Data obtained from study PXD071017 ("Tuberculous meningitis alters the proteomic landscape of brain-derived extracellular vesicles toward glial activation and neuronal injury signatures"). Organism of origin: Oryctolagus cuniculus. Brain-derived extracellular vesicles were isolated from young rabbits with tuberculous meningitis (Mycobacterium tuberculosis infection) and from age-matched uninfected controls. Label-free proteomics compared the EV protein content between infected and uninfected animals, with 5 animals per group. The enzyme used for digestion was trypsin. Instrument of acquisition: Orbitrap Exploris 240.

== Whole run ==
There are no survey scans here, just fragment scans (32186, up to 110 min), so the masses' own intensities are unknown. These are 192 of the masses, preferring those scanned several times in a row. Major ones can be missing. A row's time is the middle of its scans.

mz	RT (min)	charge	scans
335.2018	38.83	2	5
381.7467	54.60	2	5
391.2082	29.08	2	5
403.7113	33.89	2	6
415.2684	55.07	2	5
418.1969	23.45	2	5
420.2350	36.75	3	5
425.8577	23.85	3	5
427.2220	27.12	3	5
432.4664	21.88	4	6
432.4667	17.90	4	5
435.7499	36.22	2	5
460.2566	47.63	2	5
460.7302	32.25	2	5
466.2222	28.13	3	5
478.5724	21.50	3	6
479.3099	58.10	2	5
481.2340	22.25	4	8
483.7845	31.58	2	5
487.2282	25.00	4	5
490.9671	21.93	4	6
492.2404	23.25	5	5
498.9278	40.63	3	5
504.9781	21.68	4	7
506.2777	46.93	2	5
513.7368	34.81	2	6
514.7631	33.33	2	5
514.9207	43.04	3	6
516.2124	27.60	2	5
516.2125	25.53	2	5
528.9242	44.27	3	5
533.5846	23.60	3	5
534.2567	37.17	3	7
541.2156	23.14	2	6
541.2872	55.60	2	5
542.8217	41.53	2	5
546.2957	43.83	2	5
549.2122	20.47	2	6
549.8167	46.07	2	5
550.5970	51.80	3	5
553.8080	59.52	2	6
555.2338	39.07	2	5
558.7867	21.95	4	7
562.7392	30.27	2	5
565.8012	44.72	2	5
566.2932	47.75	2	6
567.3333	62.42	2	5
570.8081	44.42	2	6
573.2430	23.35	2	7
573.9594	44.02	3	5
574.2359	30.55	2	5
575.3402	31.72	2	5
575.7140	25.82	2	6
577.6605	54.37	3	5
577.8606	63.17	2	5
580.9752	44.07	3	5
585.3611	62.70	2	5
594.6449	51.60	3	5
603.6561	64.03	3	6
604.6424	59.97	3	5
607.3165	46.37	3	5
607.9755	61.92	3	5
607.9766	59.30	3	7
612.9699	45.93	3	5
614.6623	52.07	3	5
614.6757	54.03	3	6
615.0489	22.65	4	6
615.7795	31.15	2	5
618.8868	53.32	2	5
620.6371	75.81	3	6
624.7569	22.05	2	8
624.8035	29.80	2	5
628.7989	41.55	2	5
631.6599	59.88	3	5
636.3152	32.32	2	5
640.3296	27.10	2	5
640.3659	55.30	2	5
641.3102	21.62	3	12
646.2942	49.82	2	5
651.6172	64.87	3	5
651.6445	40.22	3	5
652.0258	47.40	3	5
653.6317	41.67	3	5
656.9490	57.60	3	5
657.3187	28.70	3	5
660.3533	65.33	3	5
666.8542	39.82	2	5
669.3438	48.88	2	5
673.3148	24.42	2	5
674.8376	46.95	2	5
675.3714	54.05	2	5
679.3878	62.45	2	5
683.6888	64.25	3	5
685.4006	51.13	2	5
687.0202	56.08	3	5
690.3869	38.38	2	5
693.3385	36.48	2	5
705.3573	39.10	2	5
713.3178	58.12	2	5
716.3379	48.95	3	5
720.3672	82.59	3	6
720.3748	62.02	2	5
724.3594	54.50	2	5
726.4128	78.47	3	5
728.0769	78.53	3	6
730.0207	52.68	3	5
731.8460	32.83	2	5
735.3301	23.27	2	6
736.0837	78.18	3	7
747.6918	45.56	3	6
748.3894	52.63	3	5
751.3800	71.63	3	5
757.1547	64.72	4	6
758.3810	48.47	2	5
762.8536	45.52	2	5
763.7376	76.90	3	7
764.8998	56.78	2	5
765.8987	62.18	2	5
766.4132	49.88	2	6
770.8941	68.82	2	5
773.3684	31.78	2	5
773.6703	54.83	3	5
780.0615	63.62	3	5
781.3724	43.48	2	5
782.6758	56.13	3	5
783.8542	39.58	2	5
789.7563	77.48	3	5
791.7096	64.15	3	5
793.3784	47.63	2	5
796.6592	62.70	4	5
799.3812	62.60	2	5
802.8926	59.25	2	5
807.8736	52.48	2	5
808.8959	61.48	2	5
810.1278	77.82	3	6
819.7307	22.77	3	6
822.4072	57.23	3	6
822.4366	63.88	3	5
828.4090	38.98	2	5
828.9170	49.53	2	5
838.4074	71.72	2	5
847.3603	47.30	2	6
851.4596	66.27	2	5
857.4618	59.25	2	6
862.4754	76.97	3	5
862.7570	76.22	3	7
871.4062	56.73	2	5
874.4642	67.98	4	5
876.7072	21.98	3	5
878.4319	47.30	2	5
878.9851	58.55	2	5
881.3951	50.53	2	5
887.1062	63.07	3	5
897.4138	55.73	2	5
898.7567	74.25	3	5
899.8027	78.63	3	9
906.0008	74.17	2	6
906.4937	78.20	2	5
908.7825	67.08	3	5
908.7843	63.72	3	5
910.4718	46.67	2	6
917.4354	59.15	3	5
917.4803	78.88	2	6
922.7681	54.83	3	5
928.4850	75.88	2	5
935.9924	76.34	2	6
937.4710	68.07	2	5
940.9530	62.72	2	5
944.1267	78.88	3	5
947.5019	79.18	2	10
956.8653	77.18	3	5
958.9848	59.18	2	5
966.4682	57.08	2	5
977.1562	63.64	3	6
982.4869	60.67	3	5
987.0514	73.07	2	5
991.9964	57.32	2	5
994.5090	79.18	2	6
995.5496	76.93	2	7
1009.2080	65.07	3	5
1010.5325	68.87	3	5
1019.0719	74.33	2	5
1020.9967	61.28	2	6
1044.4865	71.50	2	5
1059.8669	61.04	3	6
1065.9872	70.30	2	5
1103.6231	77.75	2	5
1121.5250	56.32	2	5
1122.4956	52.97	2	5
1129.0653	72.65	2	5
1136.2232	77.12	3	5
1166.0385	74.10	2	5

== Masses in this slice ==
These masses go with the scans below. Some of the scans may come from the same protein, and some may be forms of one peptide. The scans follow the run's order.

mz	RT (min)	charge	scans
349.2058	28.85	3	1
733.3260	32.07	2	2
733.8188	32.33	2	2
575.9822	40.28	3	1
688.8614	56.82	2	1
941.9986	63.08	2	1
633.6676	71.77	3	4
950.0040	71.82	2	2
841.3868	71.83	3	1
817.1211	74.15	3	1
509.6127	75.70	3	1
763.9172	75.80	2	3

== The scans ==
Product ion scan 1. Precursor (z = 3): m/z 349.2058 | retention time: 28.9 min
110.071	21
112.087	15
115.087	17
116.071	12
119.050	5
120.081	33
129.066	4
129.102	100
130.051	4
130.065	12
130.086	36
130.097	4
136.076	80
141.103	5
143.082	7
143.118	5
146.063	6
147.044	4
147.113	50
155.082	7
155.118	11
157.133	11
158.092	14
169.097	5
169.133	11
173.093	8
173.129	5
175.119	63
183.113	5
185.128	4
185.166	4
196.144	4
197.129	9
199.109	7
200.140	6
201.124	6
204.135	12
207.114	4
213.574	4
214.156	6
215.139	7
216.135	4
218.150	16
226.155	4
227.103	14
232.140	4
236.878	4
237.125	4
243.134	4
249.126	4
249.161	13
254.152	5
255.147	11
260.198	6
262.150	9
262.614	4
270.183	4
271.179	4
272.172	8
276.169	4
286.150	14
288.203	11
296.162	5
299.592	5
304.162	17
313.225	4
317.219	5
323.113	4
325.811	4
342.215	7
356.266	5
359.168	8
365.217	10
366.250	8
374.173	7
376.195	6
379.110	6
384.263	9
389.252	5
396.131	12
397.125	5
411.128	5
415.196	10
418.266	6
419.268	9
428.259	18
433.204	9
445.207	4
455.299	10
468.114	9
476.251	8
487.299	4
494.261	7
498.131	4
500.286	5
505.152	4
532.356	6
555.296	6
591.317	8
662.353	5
Fragment annotation: a2 at 115.087, Imm-F at 120.081, y1-H2O at 129.102, y1-NH3 at 130.086, b2 at 143.082, y1 at 147.113, y3^2+ at 183.113, y2-H2O at 200.140, y2-NH3 at 201.124, y2 at 218.150, b3-NH3 at 254.152, b3 at 271.179, y5^2+ at 296.162, internal AKL at 313.225, a4 at 356.266, y3 at 365.217, b4-H2O at 366.250, internal PEF at 374.173, b4 at 384.263, internal APEF at 445.207, b5 at 455.299, y4-H2O at 476.251, y4 at 494.261, y5 at 591.317, y6 at 662.353
Top hit: AAKLAPEFAK - 0.99
From: Peroxiredoxin-6 (PRDX6, G1T8Z0)

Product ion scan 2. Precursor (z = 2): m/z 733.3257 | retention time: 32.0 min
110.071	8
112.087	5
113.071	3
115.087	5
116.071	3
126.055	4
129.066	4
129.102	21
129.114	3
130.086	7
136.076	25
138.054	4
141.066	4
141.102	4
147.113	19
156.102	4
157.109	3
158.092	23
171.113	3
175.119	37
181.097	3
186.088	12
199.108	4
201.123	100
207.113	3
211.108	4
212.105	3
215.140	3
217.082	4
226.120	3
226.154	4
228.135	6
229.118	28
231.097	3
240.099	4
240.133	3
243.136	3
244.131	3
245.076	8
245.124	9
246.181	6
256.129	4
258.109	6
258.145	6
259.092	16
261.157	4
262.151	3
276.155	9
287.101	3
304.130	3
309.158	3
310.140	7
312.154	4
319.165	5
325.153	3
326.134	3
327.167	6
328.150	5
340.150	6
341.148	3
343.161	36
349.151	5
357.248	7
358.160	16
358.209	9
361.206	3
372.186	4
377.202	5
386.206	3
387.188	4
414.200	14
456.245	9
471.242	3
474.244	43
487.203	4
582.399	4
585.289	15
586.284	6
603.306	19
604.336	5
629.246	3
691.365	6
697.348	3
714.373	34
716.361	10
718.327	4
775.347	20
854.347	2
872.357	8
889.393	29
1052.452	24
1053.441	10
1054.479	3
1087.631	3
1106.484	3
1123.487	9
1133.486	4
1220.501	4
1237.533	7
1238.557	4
Fragment annotation: y1-H2O at 129.102, y1-NH3 at 130.086, Imm-Y at 136.076, y1 at 147.113, internal NA-CO at 158.092, internal PT-CO at 171.113, internal PT-H2O at 181.097, internal NA at 186.088, internal PT at 199.108, a2 at 201.123, b2-H2O at 211.108, internal DE-CO at 217.082, internal IN at 228.135, b2 at 229.118, internal TE at 231.097, internal DE at 245.076, y2-H2O at 258.145, y2 at 276.155, internal NGD at 287.101, internal EPT-H2O at 310.140, b3-H2O at 325.153, b3-NH3 at 326.134, internal EPT at 328.150, b3 at 343.161, internal NAY at 349.151, y3 at 377.202, a4 at 386.206, b4 at 414.200, y4-H2O at 456.245, y5-H2O at 585.289, y6 at 718.327, y7 at 775.347, y8-NH3 at 872.357, y8 at 889.393, y9 at 1052.452, y10 at 1123.487, y11-NH3 at 1220.501, y11 at 1237.533
Top hit: DINAYNGDEPTEK - 0.99
From: Peroxiredoxin-6 (PRDX6, G1T8Z0)

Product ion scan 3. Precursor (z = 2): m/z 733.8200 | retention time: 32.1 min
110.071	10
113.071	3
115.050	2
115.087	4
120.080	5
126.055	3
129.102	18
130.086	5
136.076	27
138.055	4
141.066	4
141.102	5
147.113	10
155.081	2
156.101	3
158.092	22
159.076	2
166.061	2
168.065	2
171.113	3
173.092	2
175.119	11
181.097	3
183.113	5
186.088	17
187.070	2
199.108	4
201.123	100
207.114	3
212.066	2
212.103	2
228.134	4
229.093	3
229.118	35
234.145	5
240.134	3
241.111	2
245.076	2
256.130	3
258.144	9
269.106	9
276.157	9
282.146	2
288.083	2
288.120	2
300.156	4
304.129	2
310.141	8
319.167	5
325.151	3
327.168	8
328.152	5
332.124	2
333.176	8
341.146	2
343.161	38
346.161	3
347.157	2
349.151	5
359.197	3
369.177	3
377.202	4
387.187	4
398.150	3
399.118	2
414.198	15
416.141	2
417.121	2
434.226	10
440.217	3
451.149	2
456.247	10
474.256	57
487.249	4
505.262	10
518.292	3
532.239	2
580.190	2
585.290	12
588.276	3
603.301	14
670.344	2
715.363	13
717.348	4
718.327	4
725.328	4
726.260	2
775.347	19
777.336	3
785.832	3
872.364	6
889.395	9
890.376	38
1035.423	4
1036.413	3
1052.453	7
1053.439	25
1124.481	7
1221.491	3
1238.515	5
Relative to scan 2, this peptide measures about 0.99 Da heavier. Shared peaks include scan 2's b2, b3, b4, y1, y2, y3, y6 and y7. Shifted by that mass: scan 2's y8 to 890.376, y9 to 1053.439, y10 to 1124.481, y11 to 1238.515.
Fragment annotation: y1-H2O at 129.102, y1-NH3 at 130.086, Imm-Y at 136.076, y1 at 147.113, internal NA-CO at 158.092, internal PT-CO at 171.113, internal PT-H2O at 181.097, internal NA at 186.088, internal PT at 199.108, a2 at 201.123, internal IN at 228.134, b2 at 229.118, internal DE at 245.076, y2-H2O at 258.144, y2 at 276.157, internal N[Deamidated]GD at 288.083, internal EPT-H2O at 310.141, b3-H2O at 325.151, internal EPT at 328.152, b3 at 343.161, internal NAY at 349.151, y3-H2O at 359.197, y3 at 377.202, b4 at 414.198, internal YN[Deamidated]GD at 451.149, y4-H2O at 456.247, y4 at 474.256, y5-H2O at 585.290, y5 at 603.301, y6 at 718.327, y7 at 775.347, y8-H2O at 872.364, y8 at 890.376, y9-H2O at 1035.423, y9-NH3 at 1036.413, y9 at 1053.439, y10 at 1124.481, y11-NH3 at 1221.491, y11 at 1238.515
Top hit: DINAYN[Deamidated]GDEPTEK - 0.99
From: Peroxiredoxin-6 (PRDX6, G1T8Z0)

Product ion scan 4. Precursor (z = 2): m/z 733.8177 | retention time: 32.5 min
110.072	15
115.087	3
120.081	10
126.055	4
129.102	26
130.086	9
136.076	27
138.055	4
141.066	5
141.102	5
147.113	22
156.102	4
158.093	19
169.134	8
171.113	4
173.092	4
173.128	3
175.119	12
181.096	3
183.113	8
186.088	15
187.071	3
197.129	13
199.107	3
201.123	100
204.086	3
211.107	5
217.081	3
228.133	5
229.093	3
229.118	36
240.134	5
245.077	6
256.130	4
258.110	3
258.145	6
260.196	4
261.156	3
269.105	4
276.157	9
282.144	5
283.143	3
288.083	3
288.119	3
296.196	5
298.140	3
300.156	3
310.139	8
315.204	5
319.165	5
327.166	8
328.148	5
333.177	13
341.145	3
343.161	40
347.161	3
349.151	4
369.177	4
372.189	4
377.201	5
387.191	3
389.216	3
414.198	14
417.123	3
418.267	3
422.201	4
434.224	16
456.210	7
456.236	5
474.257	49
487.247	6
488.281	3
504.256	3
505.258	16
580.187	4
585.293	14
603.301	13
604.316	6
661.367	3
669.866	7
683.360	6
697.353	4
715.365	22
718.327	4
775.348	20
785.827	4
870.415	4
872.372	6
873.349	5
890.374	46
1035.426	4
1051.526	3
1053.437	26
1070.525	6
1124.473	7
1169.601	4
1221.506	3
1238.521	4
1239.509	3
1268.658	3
Same precursor as scan 3 and at about the same time. Recurring here: that scan's y4, y5, y6, y7, y8, y9, y10 and y11.
Fragment annotation: y1-H2O at 129.102, y1-NH3 at 130.086, Imm-Y at 136.076, y1 at 147.113, internal NA-CO at 158.093, internal PT-CO at 171.113, internal PT-H2O at 181.096, internal NA at 186.088, internal PT at 199.107, a2 at 201.123, b2-H2O at 211.107, internal DE-CO at 217.081, internal IN at 228.133, b2 at 229.118, internal DE at 245.077, y2-H2O at 258.145, y2 at 276.157, internal N[Deamidated]GD at 288.083, internal EPT-H2O at 310.139, internal EPT at 328.148, b3 at 343.161, internal NAY at 349.151, y3 at 377.201, b4 at 414.198, internal N[Deamidated]GDE at 417.123, y4 at 474.257, y5-H2O at 585.293, y5 at 603.301, y6 at 718.327, y7 at 775.348, y8-H2O at 872.372, y8-NH3 at 873.349, y8 at 890.374, y9-H2O at 1035.426, y9 at 1053.437, y10 at 1124.473, y11 at 1238.521
Top hit: DINAYN[Deamidated]GDEPTEK - 0.99
From: Peroxiredoxin-6 (PRDX6, G1T8Z0)

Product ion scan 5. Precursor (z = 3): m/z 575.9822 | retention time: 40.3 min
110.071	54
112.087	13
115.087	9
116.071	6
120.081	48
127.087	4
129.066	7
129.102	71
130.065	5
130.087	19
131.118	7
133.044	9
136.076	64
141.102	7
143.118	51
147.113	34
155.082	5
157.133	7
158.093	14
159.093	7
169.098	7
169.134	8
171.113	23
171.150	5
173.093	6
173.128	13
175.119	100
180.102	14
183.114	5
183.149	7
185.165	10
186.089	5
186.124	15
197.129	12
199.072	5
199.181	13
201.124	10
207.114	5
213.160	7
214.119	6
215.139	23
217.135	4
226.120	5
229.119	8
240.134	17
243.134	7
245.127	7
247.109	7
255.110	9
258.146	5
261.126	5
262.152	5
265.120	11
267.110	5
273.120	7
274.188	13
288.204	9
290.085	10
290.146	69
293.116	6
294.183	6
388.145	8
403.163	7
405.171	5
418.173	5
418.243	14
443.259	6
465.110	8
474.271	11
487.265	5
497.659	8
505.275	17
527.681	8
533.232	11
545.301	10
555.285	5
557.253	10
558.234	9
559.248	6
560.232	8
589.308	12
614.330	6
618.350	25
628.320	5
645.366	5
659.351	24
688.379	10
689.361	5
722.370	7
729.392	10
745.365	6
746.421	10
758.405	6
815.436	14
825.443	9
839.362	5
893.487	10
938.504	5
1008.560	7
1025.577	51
Fragment annotation: Imm-R-NH3 at 112.087, Imm-C(cam) at 133.044, a2 at 143.118, y1-NH3 at 158.093, b2 at 171.113, y1 at 175.119, y2 at 274.188, internal LC[Carbamidomethyl]E at 403.163, internal C[Carbamidomethyl]EK at 418.173, y4 at 474.271, y5 at 545.301, y6 at 659.351, y7 at 758.405, y8 at 815.436, b8-H2O at 893.487, y10-NH3 at 1008.560, y10 at 1025.577
Top hit: AVLC[Carbamidomethyl]EKPLGVNAAEVR - 0.99
From: Trans-1,2-dihydrobenzene-1,2-diol dehydrogenase (DHDH, Q9TV70)

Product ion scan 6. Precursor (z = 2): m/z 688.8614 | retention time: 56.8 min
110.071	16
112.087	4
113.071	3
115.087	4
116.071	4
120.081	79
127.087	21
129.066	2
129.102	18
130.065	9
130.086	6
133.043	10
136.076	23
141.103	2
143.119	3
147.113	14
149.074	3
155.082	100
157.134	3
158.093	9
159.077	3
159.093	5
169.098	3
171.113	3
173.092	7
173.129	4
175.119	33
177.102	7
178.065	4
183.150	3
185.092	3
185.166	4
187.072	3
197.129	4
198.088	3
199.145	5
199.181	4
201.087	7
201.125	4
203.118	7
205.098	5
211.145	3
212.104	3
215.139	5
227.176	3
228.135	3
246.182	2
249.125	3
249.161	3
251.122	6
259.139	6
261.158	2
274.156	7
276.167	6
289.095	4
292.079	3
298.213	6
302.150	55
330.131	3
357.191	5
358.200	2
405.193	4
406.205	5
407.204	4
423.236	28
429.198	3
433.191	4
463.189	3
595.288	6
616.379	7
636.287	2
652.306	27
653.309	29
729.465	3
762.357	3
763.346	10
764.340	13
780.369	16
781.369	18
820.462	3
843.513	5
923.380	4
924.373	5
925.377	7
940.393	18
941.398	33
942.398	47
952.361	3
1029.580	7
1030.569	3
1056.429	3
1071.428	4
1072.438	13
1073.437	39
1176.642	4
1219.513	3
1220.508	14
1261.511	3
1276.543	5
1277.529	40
Fragment annotation: Imm-R-NH3 at 112.087, Imm-F at 120.081, y1-NH3 at 158.093, a2 at 173.092, y1 at 175.119, b2 at 201.087, y5 at 616.379, y6 at 729.465, y7 at 843.513, y9 at 1029.580, y10 at 1176.642
Top hit: AEFGENLTQVLR - 0.99
From: Trans-1,2-dihydrobenzene-1,2-diol dehydrogenase (DHDH, Q9TV70)

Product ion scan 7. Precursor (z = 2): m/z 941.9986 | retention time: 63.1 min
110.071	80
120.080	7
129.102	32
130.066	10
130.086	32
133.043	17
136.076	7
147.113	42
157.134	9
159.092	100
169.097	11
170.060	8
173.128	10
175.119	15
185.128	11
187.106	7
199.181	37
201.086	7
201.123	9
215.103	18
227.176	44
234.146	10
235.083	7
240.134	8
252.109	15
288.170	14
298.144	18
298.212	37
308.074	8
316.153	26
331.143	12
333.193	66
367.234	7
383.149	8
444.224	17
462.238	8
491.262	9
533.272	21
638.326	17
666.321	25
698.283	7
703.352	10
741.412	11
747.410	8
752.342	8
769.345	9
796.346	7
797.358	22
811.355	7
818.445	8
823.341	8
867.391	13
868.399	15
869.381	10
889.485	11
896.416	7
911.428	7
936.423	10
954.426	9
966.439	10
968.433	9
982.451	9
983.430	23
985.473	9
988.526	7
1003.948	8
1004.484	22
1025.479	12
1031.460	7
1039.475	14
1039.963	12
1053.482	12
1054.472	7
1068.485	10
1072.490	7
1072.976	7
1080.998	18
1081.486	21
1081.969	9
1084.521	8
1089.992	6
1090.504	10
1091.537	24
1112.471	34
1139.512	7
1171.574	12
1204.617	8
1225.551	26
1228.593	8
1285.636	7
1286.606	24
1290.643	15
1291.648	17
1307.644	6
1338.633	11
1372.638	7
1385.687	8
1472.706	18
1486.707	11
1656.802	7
Fragment annotation: Imm-H at 110.071, y1-H2O at 129.102, y1-NH3 at 130.086, y1 at 147.113, Imm-W at 159.092, a2 at 199.181, b2 at 227.176, y2 at 234.146, b3 at 298.212, y4 at 491.262, y6 at 741.412, y8-NH3 at 968.433, y8 at 985.473, y10 at 1171.574, y11 at 1286.606, y12 at 1385.687, y13 at 1472.706, y15 at 1656.802
Top hit: LIALSVDSVEDHLAWSK - 0.99
From: Peroxiredoxin-6 (PRDX6, G1T8Z0)
Likely co-fragmented peptide: VDTVNHMADELINSGHSDAATIAEWK/3 at m/z 942.11, with b2 at 215.103, b3 at 316.153, y2 at 333.193, y3 at 462.238, y4 at 533.272, b6 at 666.321, b7 at 797.358, y7 at 818.445, b8 at 868.399, b9 at 983.430, y10 at 1091.537, b10 at 1112.471, b11 at 1225.551, y11 at 1228.593, b12 at 1338.633

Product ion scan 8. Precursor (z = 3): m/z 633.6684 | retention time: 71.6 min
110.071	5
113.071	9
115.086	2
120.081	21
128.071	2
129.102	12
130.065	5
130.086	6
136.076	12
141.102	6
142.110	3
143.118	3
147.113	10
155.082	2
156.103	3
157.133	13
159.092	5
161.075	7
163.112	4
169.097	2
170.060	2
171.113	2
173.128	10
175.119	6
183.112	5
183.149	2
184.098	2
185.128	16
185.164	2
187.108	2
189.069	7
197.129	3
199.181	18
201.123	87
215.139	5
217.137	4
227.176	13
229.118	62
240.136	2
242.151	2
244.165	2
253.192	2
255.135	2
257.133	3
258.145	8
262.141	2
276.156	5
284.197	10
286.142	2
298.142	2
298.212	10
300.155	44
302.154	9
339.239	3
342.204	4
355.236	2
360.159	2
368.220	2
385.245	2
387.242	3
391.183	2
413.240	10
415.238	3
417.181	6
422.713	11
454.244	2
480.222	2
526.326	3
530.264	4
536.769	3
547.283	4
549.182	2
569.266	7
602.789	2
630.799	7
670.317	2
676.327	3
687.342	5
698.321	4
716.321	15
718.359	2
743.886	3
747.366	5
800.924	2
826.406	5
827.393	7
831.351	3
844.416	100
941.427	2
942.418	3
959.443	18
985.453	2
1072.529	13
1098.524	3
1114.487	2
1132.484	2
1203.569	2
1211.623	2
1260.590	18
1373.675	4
Fragment annotation: y1-H2O at 129.102, y1-NH3 at 130.086, internal PA-CO at 141.102, internal LG-CO at 143.118, y1 at 147.113, internal LA-CO at 157.133, internal GM-CO at 161.075, internal PA at 169.097, internal LG at 171.113, internal LA at 185.128, internal GM at 189.069, internal IL-CO at 199.181, a2 at 201.123, internal IL at 227.176, b2 at 229.118, y2-H2O at 258.145, y2 at 276.156, internal LLG at 284.197, internal PAE at 298.142, internal LAI at 298.212, b3 at 300.155, internal LGM at 302.154, internal MLD at 360.159, a4 at 385.245, y3 at 391.183, b4 at 413.240, internal LLGM at 415.238, internal GMLD at 417.181, y7^2+ at 422.713, internal PAER at 454.244, y8^2+ at 480.222, b5 at 526.326, y9^2+ at 536.769, y4 at 547.283, internal PAERD at 569.266, y11^2+ at 630.799, y5 at 676.327, y12^2+ at 687.342, y13^2+ at 743.886, y6 at 747.366, y7-H2O at 826.406, y7-NH3 at 827.393, y7 at 844.416, y8-H2O at 941.427, y8-NH3 at 942.418, y8 at 959.443, y9 at 1072.529, y10 at 1203.569, y11 at 1260.590, y12 at 1373.675
Top hit: DLAILLGMLDPAERDEK - 0.99
From: Peroxiredoxin-6 (PRDX6, G1T8Z0)

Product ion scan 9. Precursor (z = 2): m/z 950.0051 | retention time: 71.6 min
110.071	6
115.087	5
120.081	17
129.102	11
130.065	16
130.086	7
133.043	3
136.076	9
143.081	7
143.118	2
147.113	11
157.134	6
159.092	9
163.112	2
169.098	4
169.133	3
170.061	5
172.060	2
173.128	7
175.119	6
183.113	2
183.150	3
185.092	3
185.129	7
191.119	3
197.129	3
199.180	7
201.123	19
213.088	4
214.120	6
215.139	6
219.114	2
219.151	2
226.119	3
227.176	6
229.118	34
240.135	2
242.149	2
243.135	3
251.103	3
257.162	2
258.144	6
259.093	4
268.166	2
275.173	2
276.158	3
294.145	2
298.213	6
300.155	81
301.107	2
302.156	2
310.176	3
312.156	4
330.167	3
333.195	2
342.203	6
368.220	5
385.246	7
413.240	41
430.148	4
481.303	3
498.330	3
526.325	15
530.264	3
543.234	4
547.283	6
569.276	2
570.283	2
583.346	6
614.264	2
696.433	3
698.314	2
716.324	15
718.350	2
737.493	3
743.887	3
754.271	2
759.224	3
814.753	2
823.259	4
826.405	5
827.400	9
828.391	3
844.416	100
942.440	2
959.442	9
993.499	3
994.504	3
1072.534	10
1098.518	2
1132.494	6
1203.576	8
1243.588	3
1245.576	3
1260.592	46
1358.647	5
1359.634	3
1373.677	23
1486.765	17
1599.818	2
Same neutral mass as scan 8, at another charge and at about the same time. Recurring here: that scan's y4, y7, y8, y9, y10, y11, y12 and y13^2+.
Fragment annotation: y1-H2O at 129.102, y1-NH3 at 130.086, y1 at 147.113, internal LA-CO at 157.134, internal PA at 169.098, internal DP-CO at 185.092, internal LA at 185.129, internal IL-CO at 199.180, a2 at 201.123, internal DP at 213.088, internal IL at 227.176, b2 at 229.118, y2-H2O at 258.144, y2 at 276.158, internal LAI at 298.213, b3 at 300.155, internal LGM at 302.156, a4 at 385.246, b4 at 413.240, a5 at 498.330, b5 at 526.325, y4-NH3 at 530.264, y4 at 547.283, b7 at 696.433, internal PAERDE at 698.314, y13^2+ at 743.887, y7-H2O at 826.405, y7-NH3 at 827.400, y7 at 844.416, y8 at 959.442, y9 at 1072.534, y10 at 1203.576, y11 at 1260.592, y12 at 1373.677, y13 at 1486.765, y14 at 1599.818
Top hit: DLAILLGMLDPAERDEK - 0.90
From: Peroxiredoxin-6 (PRDX6, G1T8Z0)

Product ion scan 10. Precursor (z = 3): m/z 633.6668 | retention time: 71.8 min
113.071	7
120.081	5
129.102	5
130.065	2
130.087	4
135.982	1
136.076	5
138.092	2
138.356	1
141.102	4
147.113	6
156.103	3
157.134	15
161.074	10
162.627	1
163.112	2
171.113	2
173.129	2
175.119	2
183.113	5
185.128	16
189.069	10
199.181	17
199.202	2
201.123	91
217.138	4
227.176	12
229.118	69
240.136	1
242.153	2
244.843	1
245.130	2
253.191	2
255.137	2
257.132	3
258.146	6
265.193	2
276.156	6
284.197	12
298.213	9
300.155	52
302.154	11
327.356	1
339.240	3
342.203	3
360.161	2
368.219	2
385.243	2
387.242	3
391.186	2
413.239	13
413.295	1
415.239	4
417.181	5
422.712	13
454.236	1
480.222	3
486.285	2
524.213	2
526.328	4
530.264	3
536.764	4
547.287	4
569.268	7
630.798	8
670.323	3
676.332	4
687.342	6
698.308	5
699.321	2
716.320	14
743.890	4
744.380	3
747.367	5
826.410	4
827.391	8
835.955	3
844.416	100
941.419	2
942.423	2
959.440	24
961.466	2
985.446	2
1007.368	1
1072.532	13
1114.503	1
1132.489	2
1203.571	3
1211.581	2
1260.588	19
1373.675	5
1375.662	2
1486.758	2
The same precursor as scan 8 and at about the same time. The peaks in common include that scan's y9, y9^2+, y10, y11, y11^2+, y12, y12^2+ and y13^2+.
Fragment annotation: y1-H2O at 129.102, y1-NH3 at 130.087, y1 at 147.113, internal LA-CO at 157.134, internal GM-CO at 161.074, internal LG at 171.113, internal LA at 185.128, internal GM at 189.069, internal IL-CO at 199.181, a2 at 201.123, internal ML-CO at 217.138, internal IL at 227.176, b2 at 229.118, internal ML at 245.130, y2-H2O at 258.146, y2 at 276.156, internal LLG at 284.197, internal LAI at 298.213, b3 at 300.155, internal LGM at 302.154, internal MLD at 360.161, a4 at 385.243, y3 at 391.186, b4 at 413.239, internal LLGM at 415.239, internal GMLD at 417.181, y7^2+ at 422.712, y8^2+ at 480.222, b5 at 526.328, y4-NH3 at 530.264, y9^2+ at 536.764, y4 at 547.287, internal PAERD at 569.268, y11^2+ at 630.798, y5 at 676.332, y12^2+ at 687.342, internal PAERDE at 698.308, y13^2+ at 743.890, y6 at 747.367, y7-H2O at 826.410, y7-NH3 at 827.391, y15^2+ at 835.955, y7 at 844.416, y8-NH3 at 942.423, y8 at 959.440, y9 at 1072.532, y10 at 1203.571, y11 at 1260.588, y12 at 1373.675, y13 at 1486.758
Top hit: DLAILLGMLDPAERDEK - 0.99
From: Peroxiredoxin-6 (PRDX6, G1T8Z0)

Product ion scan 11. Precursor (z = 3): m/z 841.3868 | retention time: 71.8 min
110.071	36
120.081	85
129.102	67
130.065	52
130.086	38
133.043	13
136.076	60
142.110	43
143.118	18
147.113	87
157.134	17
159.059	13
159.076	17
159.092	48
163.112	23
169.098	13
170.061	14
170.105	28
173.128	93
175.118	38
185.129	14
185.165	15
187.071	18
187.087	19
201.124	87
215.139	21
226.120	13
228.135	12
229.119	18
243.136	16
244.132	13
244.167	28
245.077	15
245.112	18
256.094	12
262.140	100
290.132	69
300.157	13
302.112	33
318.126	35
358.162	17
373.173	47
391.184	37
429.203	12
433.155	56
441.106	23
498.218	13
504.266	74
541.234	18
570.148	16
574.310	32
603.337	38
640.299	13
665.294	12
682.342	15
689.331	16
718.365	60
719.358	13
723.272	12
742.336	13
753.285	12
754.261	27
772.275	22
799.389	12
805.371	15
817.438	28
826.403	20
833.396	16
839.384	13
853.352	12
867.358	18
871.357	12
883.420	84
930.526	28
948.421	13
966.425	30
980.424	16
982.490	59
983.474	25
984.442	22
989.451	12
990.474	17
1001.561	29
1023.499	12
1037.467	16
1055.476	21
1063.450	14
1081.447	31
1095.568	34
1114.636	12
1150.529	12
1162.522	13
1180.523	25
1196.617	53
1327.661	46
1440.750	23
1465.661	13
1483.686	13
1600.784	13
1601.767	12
Fragment annotation: Imm-H at 110.071, Imm-C(cam) at 133.043, Imm-W at 159.092, y1 at 175.118, a2 at 290.132, b2 at 318.126, b3 at 433.155, y4 at 574.310, y5 at 689.331, y6 at 826.403, y7 at 883.420, y8 at 982.490, y9 at 1095.568, y10 at 1196.617, y11 at 1327.661, y12 at 1440.750, y13 at 1600.784
Top hit: MWDISTGMC[Carbamidomethyl]LMTLVGHDNWVR - 0.99
From: Platelet-activating factor acetylhydrolase IB subunit alpha (PAFAH1B1, G1T8R1)

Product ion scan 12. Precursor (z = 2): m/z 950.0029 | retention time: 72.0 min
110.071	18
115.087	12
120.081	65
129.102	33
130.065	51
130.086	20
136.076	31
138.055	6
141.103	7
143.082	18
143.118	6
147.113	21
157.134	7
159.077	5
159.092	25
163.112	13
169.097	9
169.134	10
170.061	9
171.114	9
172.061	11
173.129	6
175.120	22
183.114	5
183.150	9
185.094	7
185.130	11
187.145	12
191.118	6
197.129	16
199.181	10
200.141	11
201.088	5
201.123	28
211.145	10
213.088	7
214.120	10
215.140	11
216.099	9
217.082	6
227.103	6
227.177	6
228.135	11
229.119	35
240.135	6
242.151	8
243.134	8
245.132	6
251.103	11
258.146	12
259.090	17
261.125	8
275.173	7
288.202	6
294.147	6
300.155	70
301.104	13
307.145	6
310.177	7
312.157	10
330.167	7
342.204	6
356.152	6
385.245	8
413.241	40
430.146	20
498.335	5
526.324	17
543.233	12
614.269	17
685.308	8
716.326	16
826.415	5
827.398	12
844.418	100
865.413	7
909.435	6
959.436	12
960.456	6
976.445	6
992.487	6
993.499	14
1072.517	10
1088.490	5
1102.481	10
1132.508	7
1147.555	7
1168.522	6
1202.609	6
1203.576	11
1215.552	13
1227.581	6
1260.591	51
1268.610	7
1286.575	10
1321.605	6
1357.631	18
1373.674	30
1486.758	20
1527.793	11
The same precursor as scan 9 and at about the same time. Recurring here: that scan's b5, y1, y7, y8, y10, y11, y12 and y13.
Fragment annotation: y1-H2O at 129.102, y1-NH3 at 130.086, y1 at 147.113, a2 at 201.123, b2 at 229.119, y2-H2O at 258.146, b3 at 300.155, a4 at 385.245, b4 at 413.241, b5 at 526.324, y7 at 844.418, y8 at 959.436, y10 at 1203.576, y11 at 1260.591, y12 at 1373.674, y13 at 1486.758
Top hit: DLAILLGMLDPAERDEK - 0.99
From: Peroxiredoxin-6 (PRDX6, G1T8Z0)

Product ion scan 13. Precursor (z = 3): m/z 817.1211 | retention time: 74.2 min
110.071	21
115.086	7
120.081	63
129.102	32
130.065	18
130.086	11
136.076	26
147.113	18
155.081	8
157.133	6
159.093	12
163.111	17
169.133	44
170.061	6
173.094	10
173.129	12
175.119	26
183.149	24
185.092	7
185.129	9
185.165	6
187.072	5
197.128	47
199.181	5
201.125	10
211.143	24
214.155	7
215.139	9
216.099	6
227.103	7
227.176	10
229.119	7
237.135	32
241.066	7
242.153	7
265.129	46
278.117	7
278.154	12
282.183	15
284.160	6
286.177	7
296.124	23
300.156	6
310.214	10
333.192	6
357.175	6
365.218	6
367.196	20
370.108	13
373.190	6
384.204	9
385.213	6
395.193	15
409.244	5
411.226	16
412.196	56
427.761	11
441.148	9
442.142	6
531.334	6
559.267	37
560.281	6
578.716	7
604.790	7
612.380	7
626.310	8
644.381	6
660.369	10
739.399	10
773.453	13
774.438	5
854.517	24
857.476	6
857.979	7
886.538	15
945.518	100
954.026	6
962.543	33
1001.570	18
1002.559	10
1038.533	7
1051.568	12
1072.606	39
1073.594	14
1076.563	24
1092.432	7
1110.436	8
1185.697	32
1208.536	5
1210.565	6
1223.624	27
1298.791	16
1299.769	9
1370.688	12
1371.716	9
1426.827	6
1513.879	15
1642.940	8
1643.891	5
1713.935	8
Fragment annotation: y1-H2O at 129.102, y1-NH3 at 130.086, y1 at 147.113, b3-H2O at 296.124, b4-H2O at 395.193, y4 at 531.334, y5 at 660.369, y6 at 773.453, y15^2+ at 857.476, y15^2+ M+1 at 857.979, y7 at 886.538, y17-NH3^2+ at 954.026, y17^2+ at 962.543, y8 at 1001.570, y9 at 1072.606, y10 at 1185.697, y11 at 1298.791, y12 at 1426.827, y13 at 1513.879, y15 at 1713.935
Top hit: ESPVIPLAESQLLADILEEVRK - 0.99
From: Trans-1,2-dihydrobenzene-1,2-diol dehydrogenase (DHDH, Q9TV70)

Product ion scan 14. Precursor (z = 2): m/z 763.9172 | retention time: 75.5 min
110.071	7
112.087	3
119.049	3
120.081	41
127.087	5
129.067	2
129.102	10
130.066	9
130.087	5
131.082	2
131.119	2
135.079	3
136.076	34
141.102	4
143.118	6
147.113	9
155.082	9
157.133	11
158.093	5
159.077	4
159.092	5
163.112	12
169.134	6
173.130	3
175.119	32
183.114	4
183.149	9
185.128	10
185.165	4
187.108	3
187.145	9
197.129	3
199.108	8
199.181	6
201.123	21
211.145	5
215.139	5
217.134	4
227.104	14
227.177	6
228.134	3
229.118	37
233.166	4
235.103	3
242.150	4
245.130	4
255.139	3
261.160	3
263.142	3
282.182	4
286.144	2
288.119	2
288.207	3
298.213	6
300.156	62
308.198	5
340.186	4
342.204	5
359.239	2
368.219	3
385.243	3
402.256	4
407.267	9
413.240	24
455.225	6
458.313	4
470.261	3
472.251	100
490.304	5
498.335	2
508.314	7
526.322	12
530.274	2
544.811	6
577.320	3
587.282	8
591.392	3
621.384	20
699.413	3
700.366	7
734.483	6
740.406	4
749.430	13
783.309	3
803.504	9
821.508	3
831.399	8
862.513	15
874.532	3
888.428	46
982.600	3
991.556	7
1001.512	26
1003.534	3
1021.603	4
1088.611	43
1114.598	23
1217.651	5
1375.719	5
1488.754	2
Compared with scan 10, this peptide measures about 372.16 Da lighter. Recurring here: scan 10's b2, b3, b4 and b5. Shifted by that mass: that scan's y7 to 472.251 (y4 here), y8 to 587.282 (y5 here), y9 to 700.366 (y6 here), y10 to 831.399 (y7 here), y11 to 888.428 (y8 here).
Fragment annotation: Imm-R-NH3 at 112.087, internal LA-CO at 157.133, y1-NH3 at 158.093, y1 at 175.119, internal LA at 185.128, internal IL-CO at 199.181, a2 at 201.123, internal IL at 227.177, b2 at 229.118, internal ML at 245.130, internal LAI at 298.213, b3 at 300.156, a4 at 385.243, b4 at 413.240, y4-NH3 at 455.225, y4 at 472.251, b5-H2O at 508.314, b5 at 526.322, y5 at 587.282, y6 at 700.366, y7 at 831.399, y8 at 888.428, y9 at 1001.512, y10 at 1114.598
Top hit: DLAILLGMLDPAER - 0.99
From: Peroxiredoxin-6 (PRDX6, G1T8Z0)

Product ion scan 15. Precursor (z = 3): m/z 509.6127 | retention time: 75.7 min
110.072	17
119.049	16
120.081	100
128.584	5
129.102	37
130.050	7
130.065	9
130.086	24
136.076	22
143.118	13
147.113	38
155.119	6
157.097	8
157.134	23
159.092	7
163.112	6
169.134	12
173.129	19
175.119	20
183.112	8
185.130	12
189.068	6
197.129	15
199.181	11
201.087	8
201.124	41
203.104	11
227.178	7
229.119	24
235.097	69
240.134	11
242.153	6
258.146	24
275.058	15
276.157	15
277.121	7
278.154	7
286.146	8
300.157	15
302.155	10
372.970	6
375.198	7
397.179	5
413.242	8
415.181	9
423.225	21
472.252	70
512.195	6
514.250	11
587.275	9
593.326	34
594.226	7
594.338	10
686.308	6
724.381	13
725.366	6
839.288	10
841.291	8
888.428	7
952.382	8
The same neutral mass as scan 14, in a different charge state and at about the same time. Recurring here: that scan's b2, b3, b4, y1, y4, y5 and y8.
Fragment annotation: y1 at 175.119, a2 at 201.124, b2 at 229.119, b3 at 300.157, internal LGM at 302.155, y3 at 375.198, b4 at 413.242, y4 at 472.252, y5 at 587.275, y8 at 888.428
Top hit: DLAILLGMLDPAER - 0.99
From: Peroxiredoxin-6 (PRDX6, G1T8Z0)

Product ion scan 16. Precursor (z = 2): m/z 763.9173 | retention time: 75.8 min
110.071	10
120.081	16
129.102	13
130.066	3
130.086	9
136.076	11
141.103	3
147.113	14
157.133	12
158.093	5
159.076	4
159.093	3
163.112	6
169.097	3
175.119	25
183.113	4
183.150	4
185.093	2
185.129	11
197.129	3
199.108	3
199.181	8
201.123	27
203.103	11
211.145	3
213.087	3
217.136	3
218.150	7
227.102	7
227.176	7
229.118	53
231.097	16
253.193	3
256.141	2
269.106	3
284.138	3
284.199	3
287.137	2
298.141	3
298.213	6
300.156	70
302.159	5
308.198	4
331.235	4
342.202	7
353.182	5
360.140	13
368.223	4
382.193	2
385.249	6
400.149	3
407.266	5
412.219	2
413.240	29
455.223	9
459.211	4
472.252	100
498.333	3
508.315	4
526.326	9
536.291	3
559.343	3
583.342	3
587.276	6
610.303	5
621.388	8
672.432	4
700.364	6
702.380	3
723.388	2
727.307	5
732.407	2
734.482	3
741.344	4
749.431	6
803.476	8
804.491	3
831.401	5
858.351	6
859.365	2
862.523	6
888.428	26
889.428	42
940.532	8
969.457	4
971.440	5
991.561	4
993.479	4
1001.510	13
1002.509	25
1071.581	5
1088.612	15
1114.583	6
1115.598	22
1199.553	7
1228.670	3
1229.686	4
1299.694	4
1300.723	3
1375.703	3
Same precursor as scan 14 and at about the same time. Recurring here: scan 14's b5, y1, y4, y5, y6, y7, y8 and y9.
Fragment annotation: internal PA-CO at 141.103, internal LA-CO at 157.133, y1-NH3 at 158.093, internal PA at 169.097, y1 at 175.119, internal DP-CO at 185.093, internal LA at 185.129, internal IL-CO at 199.181, a2 at 201.123, internal DP at 213.087, internal IL at 227.176, b2 at 229.118, internal LLG at 284.199, y2-NH3 at 287.137, internal PAE at 298.141, internal LAI at 298.213, b3 at 300.156, b4 at 413.240, y4-NH3 at 455.223, y4 at 472.252, b5-H2O at 508.315, b5 at 526.326, y5 at 587.276, y6 at 700.364, y7 at 831.401, y8 at 888.428, y9 at 1001.510
Top hit: DLAILLGMLDPAER - 0.99
From: Peroxiredoxin-6 (PRDX6, G1T8Z0)

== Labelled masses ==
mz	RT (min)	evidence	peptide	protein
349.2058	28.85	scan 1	AAKLAPEFAK	PRDX6
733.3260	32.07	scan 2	DINAYNGDEPTEK	PRDX6
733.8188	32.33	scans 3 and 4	DINAYN[Deamidated]GDEPTEK	PRDX6
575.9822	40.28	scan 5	AVLC[Carbamidomethyl]EKPLGVNAAEVR	DHDH
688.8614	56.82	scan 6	AEFGENLTQVLR	DHDH
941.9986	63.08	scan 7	LIALSVDSVEDHLAWSK	PRDX6
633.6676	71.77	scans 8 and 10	DLAILLGMLDPAERDEK	PRDX6
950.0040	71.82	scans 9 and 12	DLAILLGMLDPAERDEK	PRDX6
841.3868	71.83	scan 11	MWDISTGMC[Carbamidomethyl]LMTLVGHDNWVR	PAFAH1B1
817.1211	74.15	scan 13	ESPVIPLAESQLLADILEEVRK	DHDH
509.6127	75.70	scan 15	DLAILLGMLDPAER	PRDX6
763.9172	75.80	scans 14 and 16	DLAILLGMLDPAER	PRDX6

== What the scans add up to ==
- Scans 1, 2, 3, 4, 7, 8, 9, 10, 12, 14, 15 and 16: 5 peptides of Peroxiredoxin-6 (PRDX6, G1T8Z0). These scans cover residues 54-63, 68-97 and 109-125 of its 224 residues.
- Scans 5, 6 and 13: 3 peptides of Trans-1,2-dihydrobenzene-1,2-diol dehydrogenase (DHDH, Q9TV70). These scans cover residues 86-101, 146-157 and 297-318 of its 329 residues.